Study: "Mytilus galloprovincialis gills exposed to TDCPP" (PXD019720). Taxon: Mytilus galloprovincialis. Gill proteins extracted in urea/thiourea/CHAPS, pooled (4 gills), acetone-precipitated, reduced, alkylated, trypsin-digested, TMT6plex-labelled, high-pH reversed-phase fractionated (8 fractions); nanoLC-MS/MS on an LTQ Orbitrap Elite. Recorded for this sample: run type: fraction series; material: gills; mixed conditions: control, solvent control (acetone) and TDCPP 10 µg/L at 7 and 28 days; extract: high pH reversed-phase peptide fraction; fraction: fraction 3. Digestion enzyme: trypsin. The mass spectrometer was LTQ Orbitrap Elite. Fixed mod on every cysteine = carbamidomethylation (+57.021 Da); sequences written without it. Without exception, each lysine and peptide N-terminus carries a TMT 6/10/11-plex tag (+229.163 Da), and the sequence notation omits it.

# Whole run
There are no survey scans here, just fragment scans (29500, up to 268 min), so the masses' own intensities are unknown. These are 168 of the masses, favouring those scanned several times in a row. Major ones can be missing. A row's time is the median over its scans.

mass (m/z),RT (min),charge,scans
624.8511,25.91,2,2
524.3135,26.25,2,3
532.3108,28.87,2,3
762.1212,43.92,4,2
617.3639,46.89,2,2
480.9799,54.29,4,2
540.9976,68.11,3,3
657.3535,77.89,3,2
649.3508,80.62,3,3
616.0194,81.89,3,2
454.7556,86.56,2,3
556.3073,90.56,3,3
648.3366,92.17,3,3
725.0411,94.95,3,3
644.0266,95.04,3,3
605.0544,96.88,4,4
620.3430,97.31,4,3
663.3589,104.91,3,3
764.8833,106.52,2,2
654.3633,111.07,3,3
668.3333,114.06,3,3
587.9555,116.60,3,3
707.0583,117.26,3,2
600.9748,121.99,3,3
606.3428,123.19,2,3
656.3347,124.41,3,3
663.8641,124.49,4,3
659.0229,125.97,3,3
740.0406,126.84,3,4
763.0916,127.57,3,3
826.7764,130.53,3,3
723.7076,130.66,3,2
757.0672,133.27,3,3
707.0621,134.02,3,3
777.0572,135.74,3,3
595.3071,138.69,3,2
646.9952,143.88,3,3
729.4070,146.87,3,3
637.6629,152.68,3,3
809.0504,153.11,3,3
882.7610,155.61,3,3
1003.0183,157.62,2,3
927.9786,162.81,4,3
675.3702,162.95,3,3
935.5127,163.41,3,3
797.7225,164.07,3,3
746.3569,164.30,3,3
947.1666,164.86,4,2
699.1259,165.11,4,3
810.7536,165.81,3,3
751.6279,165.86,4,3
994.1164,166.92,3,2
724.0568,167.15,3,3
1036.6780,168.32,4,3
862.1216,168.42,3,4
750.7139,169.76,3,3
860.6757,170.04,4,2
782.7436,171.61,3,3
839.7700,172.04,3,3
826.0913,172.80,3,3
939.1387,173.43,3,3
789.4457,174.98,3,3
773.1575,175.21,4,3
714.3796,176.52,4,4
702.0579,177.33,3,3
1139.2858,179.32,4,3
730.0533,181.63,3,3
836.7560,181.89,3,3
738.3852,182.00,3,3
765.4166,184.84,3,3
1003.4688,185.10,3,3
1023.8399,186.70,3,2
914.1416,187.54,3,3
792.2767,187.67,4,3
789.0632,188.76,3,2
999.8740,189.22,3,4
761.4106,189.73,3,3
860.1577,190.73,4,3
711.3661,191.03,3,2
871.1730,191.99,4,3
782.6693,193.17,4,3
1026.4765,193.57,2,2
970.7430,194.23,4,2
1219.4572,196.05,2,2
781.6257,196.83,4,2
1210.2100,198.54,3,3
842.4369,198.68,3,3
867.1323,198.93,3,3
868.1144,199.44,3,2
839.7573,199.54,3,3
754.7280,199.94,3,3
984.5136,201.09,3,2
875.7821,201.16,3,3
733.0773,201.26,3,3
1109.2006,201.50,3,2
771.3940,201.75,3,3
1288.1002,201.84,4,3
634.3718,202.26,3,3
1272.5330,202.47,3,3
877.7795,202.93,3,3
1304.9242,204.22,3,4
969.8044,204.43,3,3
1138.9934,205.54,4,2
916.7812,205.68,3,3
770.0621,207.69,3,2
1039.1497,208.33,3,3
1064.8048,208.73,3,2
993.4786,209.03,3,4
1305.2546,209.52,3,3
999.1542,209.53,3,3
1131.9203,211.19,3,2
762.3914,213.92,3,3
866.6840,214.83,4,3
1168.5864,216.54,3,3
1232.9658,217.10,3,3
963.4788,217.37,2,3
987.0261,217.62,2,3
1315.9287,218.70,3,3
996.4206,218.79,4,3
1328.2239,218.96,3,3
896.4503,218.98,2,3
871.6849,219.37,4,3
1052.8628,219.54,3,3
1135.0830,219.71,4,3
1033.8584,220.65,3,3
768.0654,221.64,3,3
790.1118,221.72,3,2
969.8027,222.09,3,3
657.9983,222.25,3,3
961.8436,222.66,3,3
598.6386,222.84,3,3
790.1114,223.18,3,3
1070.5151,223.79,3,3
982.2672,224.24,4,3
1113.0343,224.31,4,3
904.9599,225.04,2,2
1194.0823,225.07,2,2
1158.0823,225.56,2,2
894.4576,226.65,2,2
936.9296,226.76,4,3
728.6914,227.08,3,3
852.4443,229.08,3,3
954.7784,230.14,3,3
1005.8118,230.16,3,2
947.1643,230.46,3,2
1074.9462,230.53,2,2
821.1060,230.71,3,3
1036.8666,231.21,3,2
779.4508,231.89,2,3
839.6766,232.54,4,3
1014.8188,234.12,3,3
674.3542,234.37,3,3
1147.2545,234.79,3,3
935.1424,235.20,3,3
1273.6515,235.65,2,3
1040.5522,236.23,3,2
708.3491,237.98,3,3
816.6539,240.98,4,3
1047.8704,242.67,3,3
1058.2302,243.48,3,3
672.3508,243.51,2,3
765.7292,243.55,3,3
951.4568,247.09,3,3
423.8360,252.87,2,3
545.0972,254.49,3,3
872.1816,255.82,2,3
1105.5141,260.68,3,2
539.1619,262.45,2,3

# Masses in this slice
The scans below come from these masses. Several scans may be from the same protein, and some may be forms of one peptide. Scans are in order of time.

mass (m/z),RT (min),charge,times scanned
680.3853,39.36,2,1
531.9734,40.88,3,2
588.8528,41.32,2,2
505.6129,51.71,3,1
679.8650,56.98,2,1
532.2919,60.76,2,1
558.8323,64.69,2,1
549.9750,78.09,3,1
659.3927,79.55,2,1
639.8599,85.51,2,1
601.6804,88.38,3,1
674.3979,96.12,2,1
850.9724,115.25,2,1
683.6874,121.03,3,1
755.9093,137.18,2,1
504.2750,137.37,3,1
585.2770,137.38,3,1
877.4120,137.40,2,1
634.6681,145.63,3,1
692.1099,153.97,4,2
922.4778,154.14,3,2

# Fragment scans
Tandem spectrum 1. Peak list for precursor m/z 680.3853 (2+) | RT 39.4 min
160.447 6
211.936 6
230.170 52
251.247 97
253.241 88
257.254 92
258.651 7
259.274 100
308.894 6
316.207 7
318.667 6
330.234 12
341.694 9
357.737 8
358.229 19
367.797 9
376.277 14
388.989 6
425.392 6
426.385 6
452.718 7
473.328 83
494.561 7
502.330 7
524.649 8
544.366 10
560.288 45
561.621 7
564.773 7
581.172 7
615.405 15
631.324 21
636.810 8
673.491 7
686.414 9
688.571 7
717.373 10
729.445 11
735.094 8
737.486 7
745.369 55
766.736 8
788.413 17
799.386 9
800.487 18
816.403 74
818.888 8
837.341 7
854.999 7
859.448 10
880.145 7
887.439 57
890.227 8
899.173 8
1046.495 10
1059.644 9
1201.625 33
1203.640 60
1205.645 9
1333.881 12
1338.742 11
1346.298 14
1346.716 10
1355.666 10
Best hit: QSDANAAPK (prob. 0.99)
Protein: T-complex protein 1 subunit gamma (MGAL_10B045518, A0A8B6E7D7)
Assignments: 376.277: y1+ | 473.328: y2+ | 544.366: y3+ | 615.405: y4+ | 729.445: y5+ | 800.487: y6+ | 358.229: b1+ | 560.288: b3+ | 631.324: b4+ | 745.369: b5+ | 816.403: b6+ | 887.439: b7+ | 799.386: b6-NH3+ | 330.234: a1+ | 717.373: a5+ | 788.413: a6+ | 859.448: a7+ | 230.170: tag ion

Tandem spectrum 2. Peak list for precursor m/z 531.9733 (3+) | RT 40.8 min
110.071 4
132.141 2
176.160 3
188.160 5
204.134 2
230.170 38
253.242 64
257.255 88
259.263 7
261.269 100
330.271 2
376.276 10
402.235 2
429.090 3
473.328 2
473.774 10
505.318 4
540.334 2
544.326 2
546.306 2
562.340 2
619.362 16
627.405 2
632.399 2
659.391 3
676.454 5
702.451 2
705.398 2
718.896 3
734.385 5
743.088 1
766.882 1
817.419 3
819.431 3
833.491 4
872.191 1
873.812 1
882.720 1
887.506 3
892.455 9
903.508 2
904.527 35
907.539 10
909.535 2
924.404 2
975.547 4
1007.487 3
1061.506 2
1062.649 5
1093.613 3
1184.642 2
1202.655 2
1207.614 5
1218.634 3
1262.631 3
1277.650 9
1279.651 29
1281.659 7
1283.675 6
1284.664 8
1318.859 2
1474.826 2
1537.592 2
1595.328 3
Best hit: KDGTDGGEK (prob. 0.90)
Protein: E2 NEDD8-conjugating enzyme (MGAL_10B077453, A0A8B6CLG9)
Assignments: 376.276: y1+ | 505.318: y2+ | 562.340: y3+ | 619.362: y4+ | 734.385: y5+ | 892.455: y7+ | 1007.487: y8+ | 702.451: b2+ | 975.547: b5+ | 1218.634: b8+ | 544.326: y3-H2O+ | 817.419: y6-H2O+ | 230.170: tag ion

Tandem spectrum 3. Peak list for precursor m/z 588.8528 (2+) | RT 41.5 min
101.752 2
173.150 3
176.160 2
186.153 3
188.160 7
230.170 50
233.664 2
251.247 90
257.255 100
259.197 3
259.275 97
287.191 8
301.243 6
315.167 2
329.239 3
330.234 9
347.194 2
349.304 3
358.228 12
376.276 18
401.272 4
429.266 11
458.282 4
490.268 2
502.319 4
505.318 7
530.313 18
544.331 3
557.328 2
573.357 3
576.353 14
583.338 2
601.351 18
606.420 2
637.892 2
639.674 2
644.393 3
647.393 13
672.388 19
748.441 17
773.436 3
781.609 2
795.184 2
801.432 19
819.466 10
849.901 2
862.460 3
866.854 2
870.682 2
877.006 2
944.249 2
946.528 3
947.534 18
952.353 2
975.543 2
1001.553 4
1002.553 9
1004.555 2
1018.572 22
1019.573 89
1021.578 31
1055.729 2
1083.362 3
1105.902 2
Best hit: GAATAAEK (prob. 0.99)
Protein: Methenyltetrahydrofolate synthase domain-containing protein (MGAL_10B085656, A0A8B6HRA5)
Assignments: 376.276: y1+ | 505.318: y2+ | 576.353: y3+ | 647.393: y4+ | 748.441: y5+ | 287.191: b1+ | 358.228: b2+ | 429.266: b3+ | 530.313: b4+ | 601.351: b5+ | 672.388: b6+ | 801.432: b7+ | 583.338: b5-H2O+ | 259.197: a1+ | 330.234: a2+ | 401.272: a3+ | 502.319: a4+ | 573.357: a5+ | 644.393: a6+ | 773.436: a7+ | 315.167: internal AATA | 230.170: tag ion

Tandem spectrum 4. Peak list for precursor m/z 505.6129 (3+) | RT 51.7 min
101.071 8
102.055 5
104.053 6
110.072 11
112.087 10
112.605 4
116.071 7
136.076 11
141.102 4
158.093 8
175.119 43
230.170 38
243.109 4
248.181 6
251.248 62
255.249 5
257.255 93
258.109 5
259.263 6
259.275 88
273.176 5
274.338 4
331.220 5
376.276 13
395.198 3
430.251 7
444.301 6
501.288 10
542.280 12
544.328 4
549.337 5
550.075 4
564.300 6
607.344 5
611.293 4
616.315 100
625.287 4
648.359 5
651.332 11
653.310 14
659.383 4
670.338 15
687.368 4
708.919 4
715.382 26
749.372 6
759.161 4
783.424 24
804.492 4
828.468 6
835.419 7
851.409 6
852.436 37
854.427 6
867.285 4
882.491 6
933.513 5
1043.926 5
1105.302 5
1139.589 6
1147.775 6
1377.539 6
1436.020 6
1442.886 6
Best hit: EAADVLQNNRR (prob. 0.99)
Protein: E2 NEDD8-conjugating enzyme (MGAL_10B077453, A0A8B6CLG9)
Assignments: 175.119: y1+ | 331.220: y2+ | 687.368: y5+ | 430.251: b2+ | 501.288: b3+ | 616.315: b4+ | 715.382: b5+ | 828.468: b6+ | 158.093: y1-NH3+ | 542.280: y4-NH3+ | 670.338: y5-NH3+ | 783.424: y6-NH3+ | 882.491: y7-NH3+ | 1139.589: y10-NH3+ | 258.109: internal AAD | 101.071: Imm-Q | 102.055: Imm-E | 112.087: Imm-R-NH3 | 230.170: tag ion

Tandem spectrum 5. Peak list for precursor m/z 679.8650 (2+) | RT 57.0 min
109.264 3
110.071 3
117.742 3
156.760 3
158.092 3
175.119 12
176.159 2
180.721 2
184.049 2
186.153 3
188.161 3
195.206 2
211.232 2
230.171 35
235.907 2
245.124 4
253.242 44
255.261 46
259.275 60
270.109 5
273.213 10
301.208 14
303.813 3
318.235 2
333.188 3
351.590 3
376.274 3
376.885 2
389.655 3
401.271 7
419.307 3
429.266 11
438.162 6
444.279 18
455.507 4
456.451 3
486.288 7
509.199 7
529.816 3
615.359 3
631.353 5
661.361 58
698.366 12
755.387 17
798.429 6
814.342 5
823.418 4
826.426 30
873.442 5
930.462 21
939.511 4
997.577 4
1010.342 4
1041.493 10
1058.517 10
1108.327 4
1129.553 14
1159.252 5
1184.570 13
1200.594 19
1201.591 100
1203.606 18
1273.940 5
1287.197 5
Best hit: AQGPDGALSASR (prob. 0.99)
Protein: Nicotinate phosphoribosyltransferase (MGAL_10B028760, A0A8B6D3L1)
Assignments: 175.119: y1+ | 333.188: y3+ | 661.361: y7+ | 873.442: y9+ | 930.462: y10+ | 1058.517: y11+ | 301.208: b1+ | 429.266: b2+ | 486.288: b3+ | 698.366: b5+ | 755.387: b6+ | 826.426: b7+ | 939.511: b8+ | 158.092: y1-NH3+ | 245.124: y2-NH3+ | 1041.493: y11-NH3+ | 273.213: a1+ | 401.271: a2+ | 798.429: a7+ | 270.109: internal GPD | 230.171: tag ion

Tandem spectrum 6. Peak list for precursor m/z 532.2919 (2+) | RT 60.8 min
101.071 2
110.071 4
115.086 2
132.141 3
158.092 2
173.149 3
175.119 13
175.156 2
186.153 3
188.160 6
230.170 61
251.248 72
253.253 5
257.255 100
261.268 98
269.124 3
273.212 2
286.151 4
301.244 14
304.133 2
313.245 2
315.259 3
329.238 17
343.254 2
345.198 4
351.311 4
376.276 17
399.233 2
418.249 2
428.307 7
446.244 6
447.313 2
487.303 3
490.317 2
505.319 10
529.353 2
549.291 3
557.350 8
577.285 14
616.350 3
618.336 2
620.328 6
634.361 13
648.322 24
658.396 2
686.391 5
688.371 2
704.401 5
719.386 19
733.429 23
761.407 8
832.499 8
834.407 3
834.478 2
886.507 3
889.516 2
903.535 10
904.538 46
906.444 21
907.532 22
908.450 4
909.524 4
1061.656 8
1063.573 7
Best hit: DTMALQR (prob. 0.90)
Protein: Molecular chaperone DnaK (MGAL_10B029984, A0A8B6FW92)
Assignments: 175.119: y1+ | 487.303: y4+ | 618.336: y5+ | 719.386: y6+ | 345.198: b1+ | 446.244: b2+ | 577.285: b3+ | 648.322: b4+ | 761.407: b5+ | 158.092: y1-NH3+ | 286.151: y2-NH3+ | 399.233: y3-NH3+ | 418.249: a2+ | 549.291: a3+ | 620.328: a4+ | 1063.573: precursor+ | 101.071: Imm-Q | 230.170: tag ion

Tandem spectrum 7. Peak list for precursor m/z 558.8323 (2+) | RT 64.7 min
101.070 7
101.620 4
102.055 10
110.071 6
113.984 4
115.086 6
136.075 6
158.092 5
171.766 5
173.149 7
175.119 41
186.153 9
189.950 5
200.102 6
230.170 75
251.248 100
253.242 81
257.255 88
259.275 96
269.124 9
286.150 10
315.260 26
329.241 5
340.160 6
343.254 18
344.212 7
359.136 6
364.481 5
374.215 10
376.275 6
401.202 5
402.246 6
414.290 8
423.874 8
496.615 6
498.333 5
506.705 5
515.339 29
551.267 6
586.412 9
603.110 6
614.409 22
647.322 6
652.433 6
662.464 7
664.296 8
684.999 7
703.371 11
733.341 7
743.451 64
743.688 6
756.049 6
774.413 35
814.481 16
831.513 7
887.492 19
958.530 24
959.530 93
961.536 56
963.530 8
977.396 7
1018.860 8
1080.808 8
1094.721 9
Best hit: IATVEAQR (prob. 0.99)
Protein: Dynein regulatory complex protein 10 (MGAL_10B024129, A0A8B6FYM7)
Assignments: 175.119: y1+ | 374.215: y3+ | 703.371: y6+ | 774.413: y7+ | 343.254: b1+ | 414.290: b2+ | 515.339: b3+ | 614.409: b4+ | 743.451: b5+ | 814.481: b6+ | 158.092: y1-NH3+ | 286.150: y2-NH3+ | 315.260: a1+ | 586.412: a4+ | 401.202: internal ATVE | 101.070: Imm-Q | 102.055: Imm-E | 230.170: tag ion

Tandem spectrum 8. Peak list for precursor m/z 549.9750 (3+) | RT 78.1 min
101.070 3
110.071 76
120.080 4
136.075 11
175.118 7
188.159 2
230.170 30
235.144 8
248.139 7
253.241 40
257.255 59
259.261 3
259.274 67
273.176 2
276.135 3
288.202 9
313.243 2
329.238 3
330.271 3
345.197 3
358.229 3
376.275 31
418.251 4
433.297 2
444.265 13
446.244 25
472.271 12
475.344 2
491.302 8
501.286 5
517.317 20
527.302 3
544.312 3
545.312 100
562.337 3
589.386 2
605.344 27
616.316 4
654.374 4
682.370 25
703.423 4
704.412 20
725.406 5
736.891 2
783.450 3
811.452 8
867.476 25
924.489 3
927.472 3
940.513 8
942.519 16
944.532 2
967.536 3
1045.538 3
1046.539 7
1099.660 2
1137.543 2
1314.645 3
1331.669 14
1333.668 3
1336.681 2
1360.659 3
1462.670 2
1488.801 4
Best hit: DTVHVYVNDK (prob. 0.99)
Protein: Galectin (MGAL_10B009328, A0A8B6G7F6)
Assignments: 376.275: y1+ | 491.302: y2+ | 605.344: y3+ | 704.412: y4+ | 867.476: y5+ | 345.197: b1+ | 446.244: b2+ | 545.312: b3+ | 682.370: b4+ | 527.302: b3-H2O+ | 418.251: a2+ | 517.317: a3+ | 654.374: a4+ | 110.071: Imm-H | 136.075: Imm-Y | 230.170: tag ion

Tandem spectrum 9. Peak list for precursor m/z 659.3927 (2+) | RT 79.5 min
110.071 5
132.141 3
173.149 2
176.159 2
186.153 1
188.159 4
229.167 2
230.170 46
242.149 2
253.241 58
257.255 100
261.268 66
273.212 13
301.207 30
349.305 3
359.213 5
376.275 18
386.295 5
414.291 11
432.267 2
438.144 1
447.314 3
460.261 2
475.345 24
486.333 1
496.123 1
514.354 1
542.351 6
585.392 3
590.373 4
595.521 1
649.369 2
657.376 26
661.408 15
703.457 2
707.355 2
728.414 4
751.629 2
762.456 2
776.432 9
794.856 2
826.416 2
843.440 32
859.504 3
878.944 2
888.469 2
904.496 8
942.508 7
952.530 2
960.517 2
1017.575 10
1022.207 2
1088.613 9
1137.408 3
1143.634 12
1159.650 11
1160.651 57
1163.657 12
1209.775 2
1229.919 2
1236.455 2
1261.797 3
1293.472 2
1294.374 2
Best hit: AIQDADVK (prob. 0.99)
Protein: Molecular chaperone DnaK (MGAL_10B029984, A0A8B6FW92)
Assignments: 376.275: y1+ | 475.345: y2+ | 590.373: y3+ | 661.408: y4+ | 776.432: y5+ | 904.496: y6+ | 1017.575: y7+ | 301.207: b1+ | 414.291: b2+ | 542.351: b3+ | 657.376: b4+ | 728.414: b5+ | 843.440: b6+ | 942.508: b7+ | 826.416: b6-NH3+ | 273.212: a1+ | 386.295: a2+ | 514.354: a3+ | 230.170: tag ion

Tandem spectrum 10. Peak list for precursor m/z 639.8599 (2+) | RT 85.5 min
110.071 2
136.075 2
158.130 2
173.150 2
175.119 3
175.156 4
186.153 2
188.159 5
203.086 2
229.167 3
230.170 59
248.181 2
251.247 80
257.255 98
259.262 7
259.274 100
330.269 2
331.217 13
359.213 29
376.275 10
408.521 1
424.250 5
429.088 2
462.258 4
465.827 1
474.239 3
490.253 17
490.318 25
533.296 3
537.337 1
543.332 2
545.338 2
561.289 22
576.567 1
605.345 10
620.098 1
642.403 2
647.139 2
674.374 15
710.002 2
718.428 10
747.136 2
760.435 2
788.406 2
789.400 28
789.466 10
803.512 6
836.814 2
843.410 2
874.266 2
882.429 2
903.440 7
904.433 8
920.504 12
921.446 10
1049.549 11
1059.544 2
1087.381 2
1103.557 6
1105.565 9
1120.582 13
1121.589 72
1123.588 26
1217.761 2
Best hit: EMALDNK (prob. 0.98)
Protein: Molecular chaperone DnaK (MGAL_10B029984, A0A8B6FW92)
Assignments: 376.275: y1+ | 490.318: y2+ | 605.345: y3+ | 718.428: y4+ | 789.466: y5+ | 920.504: y6+ | 359.213: b1+ | 490.253: b2+ | 561.289: b3+ | 674.374: b4+ | 789.400: b5+ | 903.440: b6+ | 331.217: a1+ | 462.258: a2+ | 533.296: a3+ | 230.170: tag ion

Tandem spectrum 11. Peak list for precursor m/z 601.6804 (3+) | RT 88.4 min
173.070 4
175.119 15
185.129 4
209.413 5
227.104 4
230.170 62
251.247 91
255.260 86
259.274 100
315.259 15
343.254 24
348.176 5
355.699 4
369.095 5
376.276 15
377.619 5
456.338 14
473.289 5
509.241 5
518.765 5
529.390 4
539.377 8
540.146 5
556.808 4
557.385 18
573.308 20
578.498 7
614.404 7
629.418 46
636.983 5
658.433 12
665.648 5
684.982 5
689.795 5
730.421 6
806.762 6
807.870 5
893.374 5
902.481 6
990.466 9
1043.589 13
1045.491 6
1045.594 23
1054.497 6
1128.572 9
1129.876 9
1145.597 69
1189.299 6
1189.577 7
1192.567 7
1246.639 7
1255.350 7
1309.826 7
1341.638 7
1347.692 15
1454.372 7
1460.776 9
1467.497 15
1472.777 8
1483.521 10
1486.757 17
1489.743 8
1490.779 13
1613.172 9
Best hit: LLTTPEEEKER (prob. 0.99)
Protein: Dynein regulatory complex protein 10 (MGAL_10B024129, A0A8B6FYM7)
Assignments: 175.119: y1+ | 1145.597: y7+ | 573.308: y7++ | 1246.639: y8+ | 1347.692: y9+ | 1460.776: y10+ | 343.254: b1+ | 456.338: b2+ | 557.385: b3+ | 658.433: b4+ | 902.481: y5-NH3+ | 1128.572: y7-NH3+ | 539.377: b3-H2O+ | 315.259: a1+ | 529.390: a3+ | 230.170: tag ion

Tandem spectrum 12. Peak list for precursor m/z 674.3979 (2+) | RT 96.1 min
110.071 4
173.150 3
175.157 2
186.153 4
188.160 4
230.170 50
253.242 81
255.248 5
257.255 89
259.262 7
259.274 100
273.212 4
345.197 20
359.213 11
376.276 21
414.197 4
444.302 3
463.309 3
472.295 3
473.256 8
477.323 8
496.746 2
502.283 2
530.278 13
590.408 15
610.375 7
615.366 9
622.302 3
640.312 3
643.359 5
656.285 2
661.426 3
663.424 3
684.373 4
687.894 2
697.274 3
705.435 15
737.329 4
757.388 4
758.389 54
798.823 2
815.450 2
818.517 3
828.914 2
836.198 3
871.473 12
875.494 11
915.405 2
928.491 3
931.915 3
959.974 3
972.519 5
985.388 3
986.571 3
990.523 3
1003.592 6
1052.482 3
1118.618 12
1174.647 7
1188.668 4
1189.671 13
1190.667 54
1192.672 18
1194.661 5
Best hit: DQGIDITK (prob. 0.99)
Protein: Molecular chaperone DnaK (MGAL_10B029984, A0A8B6FW92)
Assignments: 376.276: y1+ | 477.323: y2+ | 590.408: y3+ | 705.435: y4+ | 818.517: y5+ | 1003.592: y7+ | 345.197: b1+ | 473.256: b2+ | 530.278: b3+ | 643.359: b4+ | 758.389: b5+ | 871.473: b6+ | 972.519: b7+ | 986.571: y7-NH3+ | 502.283: a3+ | 615.366: a4+ | 414.197: internal QGID | 230.170: tag ion

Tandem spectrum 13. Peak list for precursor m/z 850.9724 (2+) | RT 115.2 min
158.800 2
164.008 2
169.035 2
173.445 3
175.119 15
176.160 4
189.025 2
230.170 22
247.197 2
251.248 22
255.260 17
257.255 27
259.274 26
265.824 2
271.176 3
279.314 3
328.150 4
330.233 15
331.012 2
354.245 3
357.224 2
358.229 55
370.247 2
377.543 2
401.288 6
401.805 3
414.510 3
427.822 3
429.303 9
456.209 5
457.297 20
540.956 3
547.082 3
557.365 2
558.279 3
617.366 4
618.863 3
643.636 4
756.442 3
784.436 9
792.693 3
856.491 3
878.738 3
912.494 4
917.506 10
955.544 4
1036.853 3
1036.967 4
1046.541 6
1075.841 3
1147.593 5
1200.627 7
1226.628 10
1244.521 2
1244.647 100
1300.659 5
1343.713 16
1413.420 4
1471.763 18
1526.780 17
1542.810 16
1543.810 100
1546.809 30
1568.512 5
Best hit: QVPTEQATSELLR (prob. 0.99)
Protein: Switch-associated protein 70 (MGAL_10B036835, A0A8B6D610)
Assignments: 175.119: y1+ | 401.288: y3+ | 617.366: y5+ | 917.506: y8+ | 1046.541: y9+ | 1147.593: y10+ | 1244.647: y11+ | 1343.713: y12+ | 358.229: b1+ | 457.297: b2+ | 784.436: b5+ | 912.494: b6+ | 1300.659: b10+ | 271.176: y2-NH3+ | 1226.628: y11-H2O+ | 330.233: a1+ | 429.303: a2+ | 756.442: a5+ | 328.150: internal PTE | 456.209: internal PTEQ | 230.170: tag ion

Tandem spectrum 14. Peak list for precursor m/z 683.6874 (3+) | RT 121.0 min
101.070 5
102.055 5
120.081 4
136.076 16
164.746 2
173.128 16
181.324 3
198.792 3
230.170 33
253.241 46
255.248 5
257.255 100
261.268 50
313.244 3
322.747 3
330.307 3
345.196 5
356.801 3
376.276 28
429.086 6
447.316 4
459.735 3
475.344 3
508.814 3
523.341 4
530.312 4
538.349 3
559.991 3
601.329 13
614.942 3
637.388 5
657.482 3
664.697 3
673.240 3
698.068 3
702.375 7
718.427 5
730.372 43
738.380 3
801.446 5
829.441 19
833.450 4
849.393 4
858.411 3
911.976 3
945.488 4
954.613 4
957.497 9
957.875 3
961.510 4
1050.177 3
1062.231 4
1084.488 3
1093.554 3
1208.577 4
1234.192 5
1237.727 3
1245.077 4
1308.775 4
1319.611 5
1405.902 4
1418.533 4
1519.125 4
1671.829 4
Best hit: WGQEVQMQDENVK (prob. 0.99)
Protein: Galectin (MGAL_10B009328, A0A8B6G7F6)
Assignments: 376.276: y1+ | 475.344: y2+ | 718.427: y4+ | 833.450: y5+ | 961.510: y6+ | 601.329: b3+ | 730.372: b4+ | 829.441: b5+ | 957.497: b6+ | 702.375: a4+ | 801.446: a5+ | 101.070: Imm-Q | 102.055: Imm-E | 230.170: tag ion

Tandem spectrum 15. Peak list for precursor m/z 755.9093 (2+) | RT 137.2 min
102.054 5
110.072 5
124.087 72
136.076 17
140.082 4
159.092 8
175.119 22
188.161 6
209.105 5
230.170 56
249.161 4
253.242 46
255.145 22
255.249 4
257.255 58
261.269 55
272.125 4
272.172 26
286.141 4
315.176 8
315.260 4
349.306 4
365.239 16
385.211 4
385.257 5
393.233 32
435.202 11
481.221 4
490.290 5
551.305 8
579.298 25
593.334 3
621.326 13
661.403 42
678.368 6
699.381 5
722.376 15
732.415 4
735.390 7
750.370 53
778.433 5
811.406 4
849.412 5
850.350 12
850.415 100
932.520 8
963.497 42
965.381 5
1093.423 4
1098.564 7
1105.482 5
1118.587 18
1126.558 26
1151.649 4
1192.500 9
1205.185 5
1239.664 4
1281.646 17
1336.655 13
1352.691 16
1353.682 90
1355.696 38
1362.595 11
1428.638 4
Best hit: YGEVGDIYIPR (prob. 0.99)
Protein: Splicing factor, arginine/serine-rich 2 (MGAL_10B028012, A0A8B6BML0)
Assignments: 175.119: y1+ | 272.172: y2+ | 385.257: y3+ | 661.403: y5+ | 932.520: y8+ | 1118.587: y10+ | 393.233: b1+ | 579.298: b3+ | 678.368: b4+ | 735.390: b5+ | 850.415: b6+ | 963.497: b7+ | 1126.558: b8+ | 255.145: y2-NH3+ | 365.239: a1+ | 551.305: a3+ | 1098.564: a8+ | 272.125: internal VGD | 286.141: internal GEV | 385.211: internal VGDI | 102.054: Imm-E | 136.076: Imm-Y | 230.170: tag ion

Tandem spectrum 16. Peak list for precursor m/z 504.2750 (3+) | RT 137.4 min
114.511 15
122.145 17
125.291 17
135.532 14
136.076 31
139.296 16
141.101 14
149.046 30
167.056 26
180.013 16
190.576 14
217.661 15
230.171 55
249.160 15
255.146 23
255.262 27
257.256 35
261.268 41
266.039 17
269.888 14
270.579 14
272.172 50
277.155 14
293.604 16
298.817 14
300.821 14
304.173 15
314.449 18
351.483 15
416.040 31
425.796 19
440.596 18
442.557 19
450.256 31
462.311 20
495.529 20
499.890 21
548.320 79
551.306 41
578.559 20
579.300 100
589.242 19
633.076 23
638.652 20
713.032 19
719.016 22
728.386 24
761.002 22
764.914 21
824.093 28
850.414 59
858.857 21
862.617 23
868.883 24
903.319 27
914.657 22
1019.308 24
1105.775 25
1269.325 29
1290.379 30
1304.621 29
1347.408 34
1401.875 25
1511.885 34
Same neutral mass as scan 15, in a different charge state and at about the same time. Recurring here: scan 15's b3+, b6+ and y2+.
Best hit: YGEVGDIYIPR (prob. 0.95)
Protein: Splicing factor, arginine/serine-rich 2 (MGAL_10B028012, A0A8B6BML0)
Assignments: 272.172: y2+ | 548.320: y4+ | 450.256: b2+ | 579.300: b3+ | 850.414: b6+ | 255.146: y2-NH3+ | 551.306: a3+ | 136.076: Imm-Y | 230.171: tag ion

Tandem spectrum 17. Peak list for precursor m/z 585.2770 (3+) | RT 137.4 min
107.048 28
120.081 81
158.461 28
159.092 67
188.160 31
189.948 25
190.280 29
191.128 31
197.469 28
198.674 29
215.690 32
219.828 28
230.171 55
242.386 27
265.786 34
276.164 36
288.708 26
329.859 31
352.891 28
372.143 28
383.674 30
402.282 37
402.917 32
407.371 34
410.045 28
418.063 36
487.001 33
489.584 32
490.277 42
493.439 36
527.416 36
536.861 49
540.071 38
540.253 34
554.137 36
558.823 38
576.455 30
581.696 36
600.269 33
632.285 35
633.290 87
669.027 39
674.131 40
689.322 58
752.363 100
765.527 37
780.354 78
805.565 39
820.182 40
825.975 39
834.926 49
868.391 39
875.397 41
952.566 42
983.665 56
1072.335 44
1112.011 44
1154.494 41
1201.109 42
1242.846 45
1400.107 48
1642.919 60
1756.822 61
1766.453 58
Best hit: GEGCFVWDVEGNR (prob. 0.90)
Protein: Ornithine aminotransferase (MGAL_10B065576, A0A8B6GMH2)
Assignments: 689.322: y6+ | 875.397: y7+ | 633.290: b4+ | 780.354: b5+ | 632.285: y10-H2O++ | 752.363: a5+ | 120.081: Imm-F | 159.092: Imm-W | 230.171: tag ion

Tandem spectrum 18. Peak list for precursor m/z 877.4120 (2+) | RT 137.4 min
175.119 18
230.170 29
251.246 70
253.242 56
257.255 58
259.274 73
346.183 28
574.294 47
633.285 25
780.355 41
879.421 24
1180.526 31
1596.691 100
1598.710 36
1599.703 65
Best hit: GEGCFVWDVEGNR (prob. 0.99)
Protein: Ornithine aminotransferase (MGAL_10B065576, A0A8B6GMH2)
Assignments: 175.119: y1+ | 346.183: y3+ | 574.294: y5+ | 633.285: b4+ | 780.355: b5+ | 879.421: b6+ | 1180.526: b8+ | 230.170: tag ion

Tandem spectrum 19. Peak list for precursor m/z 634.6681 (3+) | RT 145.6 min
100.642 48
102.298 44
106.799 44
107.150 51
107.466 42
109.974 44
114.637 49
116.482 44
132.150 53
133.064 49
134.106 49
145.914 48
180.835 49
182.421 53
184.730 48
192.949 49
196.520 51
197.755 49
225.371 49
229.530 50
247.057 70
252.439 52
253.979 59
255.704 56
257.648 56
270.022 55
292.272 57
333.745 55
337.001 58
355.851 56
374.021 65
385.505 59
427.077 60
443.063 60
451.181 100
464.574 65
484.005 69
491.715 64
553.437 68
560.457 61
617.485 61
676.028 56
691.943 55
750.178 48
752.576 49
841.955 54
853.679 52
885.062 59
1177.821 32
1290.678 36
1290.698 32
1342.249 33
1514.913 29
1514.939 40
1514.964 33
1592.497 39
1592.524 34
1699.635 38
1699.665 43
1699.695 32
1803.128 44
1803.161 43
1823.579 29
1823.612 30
Best hit: no confident match

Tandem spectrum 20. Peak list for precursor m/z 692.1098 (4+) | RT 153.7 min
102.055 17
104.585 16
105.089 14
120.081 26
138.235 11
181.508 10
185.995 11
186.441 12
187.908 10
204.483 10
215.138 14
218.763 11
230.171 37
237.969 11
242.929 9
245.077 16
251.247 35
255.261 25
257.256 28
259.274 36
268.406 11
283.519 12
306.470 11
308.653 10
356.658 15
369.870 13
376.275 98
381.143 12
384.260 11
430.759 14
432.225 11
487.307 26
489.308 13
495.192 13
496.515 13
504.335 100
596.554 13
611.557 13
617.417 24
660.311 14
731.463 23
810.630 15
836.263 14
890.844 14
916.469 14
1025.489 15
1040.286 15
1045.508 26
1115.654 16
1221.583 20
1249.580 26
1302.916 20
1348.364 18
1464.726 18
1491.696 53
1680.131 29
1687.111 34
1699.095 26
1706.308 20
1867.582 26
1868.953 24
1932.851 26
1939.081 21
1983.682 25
Best hit: EGRPSGECFIELVDESNLQK (prob. 0.90)
Protein: Heterogeneous nuclear ribonucleoprotein F/H (MGAL_10B079349, A0A8B6DV60)
Assignments: 376.275: y1+ | 504.335: y2+ | 617.417: y3+ | 731.463: y4+ | 1249.580: b9+ | 1491.696: b11+ | 487.307: y2-NH3+ | 1221.583: a9+ | 102.055: Imm-E | 120.081: Imm-F | 230.171: tag ion

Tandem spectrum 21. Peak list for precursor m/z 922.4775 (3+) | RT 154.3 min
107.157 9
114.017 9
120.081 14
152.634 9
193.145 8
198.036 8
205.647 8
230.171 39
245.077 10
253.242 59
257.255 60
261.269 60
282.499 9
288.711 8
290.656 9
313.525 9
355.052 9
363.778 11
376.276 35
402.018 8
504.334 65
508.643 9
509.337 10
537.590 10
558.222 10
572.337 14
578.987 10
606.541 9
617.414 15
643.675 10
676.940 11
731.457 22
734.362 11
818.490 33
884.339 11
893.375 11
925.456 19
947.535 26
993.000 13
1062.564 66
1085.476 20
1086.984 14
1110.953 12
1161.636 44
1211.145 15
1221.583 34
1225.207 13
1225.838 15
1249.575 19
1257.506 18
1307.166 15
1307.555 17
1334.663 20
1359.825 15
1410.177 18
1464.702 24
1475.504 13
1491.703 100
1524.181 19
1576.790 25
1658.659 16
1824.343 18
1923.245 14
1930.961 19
The same neutral mass as scan 20, at another charge. Recurring here: scan 20's b9+, b11+, y1+, y2+, y3+ and y4+.
Best hit: EGRPSGECFIELVDESNLQK (prob. 0.99)
Protein: Heterogeneous nuclear ribonucleoprotein F/H (MGAL_10B079349, A0A8B6DV60)
Assignments: 376.276: y1+ | 504.334: y2+ | 617.414: y3+ | 731.457: y4+ | 818.490: y5+ | 947.535: y6+ | 1062.564: y7+ | 1161.636: y8+ | 572.337: b3+ | 1249.575: b9+ | 1491.703: b11+ | 925.456: b7-NH3+ | 1085.476: b8-NH3+ | 1221.583: a9+ | 120.081: Imm-F | 230.171: tag ion

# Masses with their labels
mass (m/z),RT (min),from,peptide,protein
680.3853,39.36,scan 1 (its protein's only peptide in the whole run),QSDANAAPK,T-complex protein 1 subunit gamma (A0A8B6E7D7) (rests on one peptide)
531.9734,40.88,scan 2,KDGTDGGEK,E2 NEDD8-conjugating enzyme (A0A8B6CLG9)
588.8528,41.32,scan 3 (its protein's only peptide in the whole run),GAATAAEK,Methenyltetrahydrofolate synthase domain-containing protein (A0A8B6HRA5) (rests on one peptide)
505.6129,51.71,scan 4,EAADVLQNNRR,E2 NEDD8-conjugating enzyme (A0A8B6CLG9)
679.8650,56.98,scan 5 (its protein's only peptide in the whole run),AQGPDGALSASR,Nicotinate phosphoribosyltransferase (A0A8B6D3L1) (rests on one peptide)
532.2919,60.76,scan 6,DTMALQR,Molecular chaperone DnaK (A0A8B6FW92)
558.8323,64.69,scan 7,IATVEAQR,Dynein regulatory complex protein 10 (A0A8B6FYM7)
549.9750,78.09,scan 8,DTVHVYVNDK,Galectin (A0A8B6G7F6)
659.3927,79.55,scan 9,AIQDADVK,Molecular chaperone DnaK (A0A8B6FW92)
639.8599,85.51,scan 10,EMALDNK,Molecular chaperone DnaK (A0A8B6FW92)
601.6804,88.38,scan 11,LLTTPEEEKER,Dynein regulatory complex protein 10 (A0A8B6FYM7)
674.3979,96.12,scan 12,DQGIDITK,Molecular chaperone DnaK (A0A8B6FW92)
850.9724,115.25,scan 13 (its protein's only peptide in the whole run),QVPTEQATSELLR,Switch-associated protein 70 (A0A8B6D610) (rests on one peptide)
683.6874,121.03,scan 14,WGQEVQMQDENVK,Galectin (A0A8B6G7F6)
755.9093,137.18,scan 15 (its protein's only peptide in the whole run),YGEVGDIYIPR,"Splicing factor, arginine/serine-rich 2 (A0A8B6BML0) (rests on one peptide)"
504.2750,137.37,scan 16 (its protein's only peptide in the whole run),YGEVGDIYIPR,"Splicing factor, arginine/serine-rich 2 (A0A8B6BML0) (rests on one peptide)"
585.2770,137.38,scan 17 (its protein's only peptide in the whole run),GEGCFVWDVEGNR,Ornithine aminotransferase (A0A8B6GMH2) (rests on one peptide)
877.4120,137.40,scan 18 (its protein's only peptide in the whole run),GEGCFVWDVEGNR,Ornithine aminotransferase (A0A8B6GMH2) (rests on one peptide)
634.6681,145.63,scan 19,unknown,-
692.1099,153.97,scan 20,EGRPSGECFIELVDESNLQK,Heterogeneous nuclear ribonucleoprotein F/H (A0A8B6DV60)
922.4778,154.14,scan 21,EGRPSGECFIELVDESNLQK,Heterogeneous nuclear ribonucleoprotein F/H (A0A8B6DV60)

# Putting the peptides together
- Scans 2 and 4: 2 peptides of E2 NEDD8-conjugating enzyme (MGAL_10B077453, A0A8B6CLG9). These scans cover residues 12-20 and 148-158 of its 183 residues.
- Scans 6, 9, 10 and 12: 4 peptides of Molecular chaperone DnaK (MGAL_10B029984, A0A8B6FW92). These scans cover residues 291-305, 367-374 and 490-496 of its 695 residues.
- Scans 7 and 11: 2 peptides of Dynein regulatory complex protein 10 (MGAL_10B024129, A0A8B6FYM7). These scans cover residues 58-65 and 266-276 of its 502 residues.
- Scans 8 and 14: 2 peptides of Galectin (MGAL_10B009328, A0A8B6G7F6). These scans cover residues 96-108 and 126-135 of its 164 residues.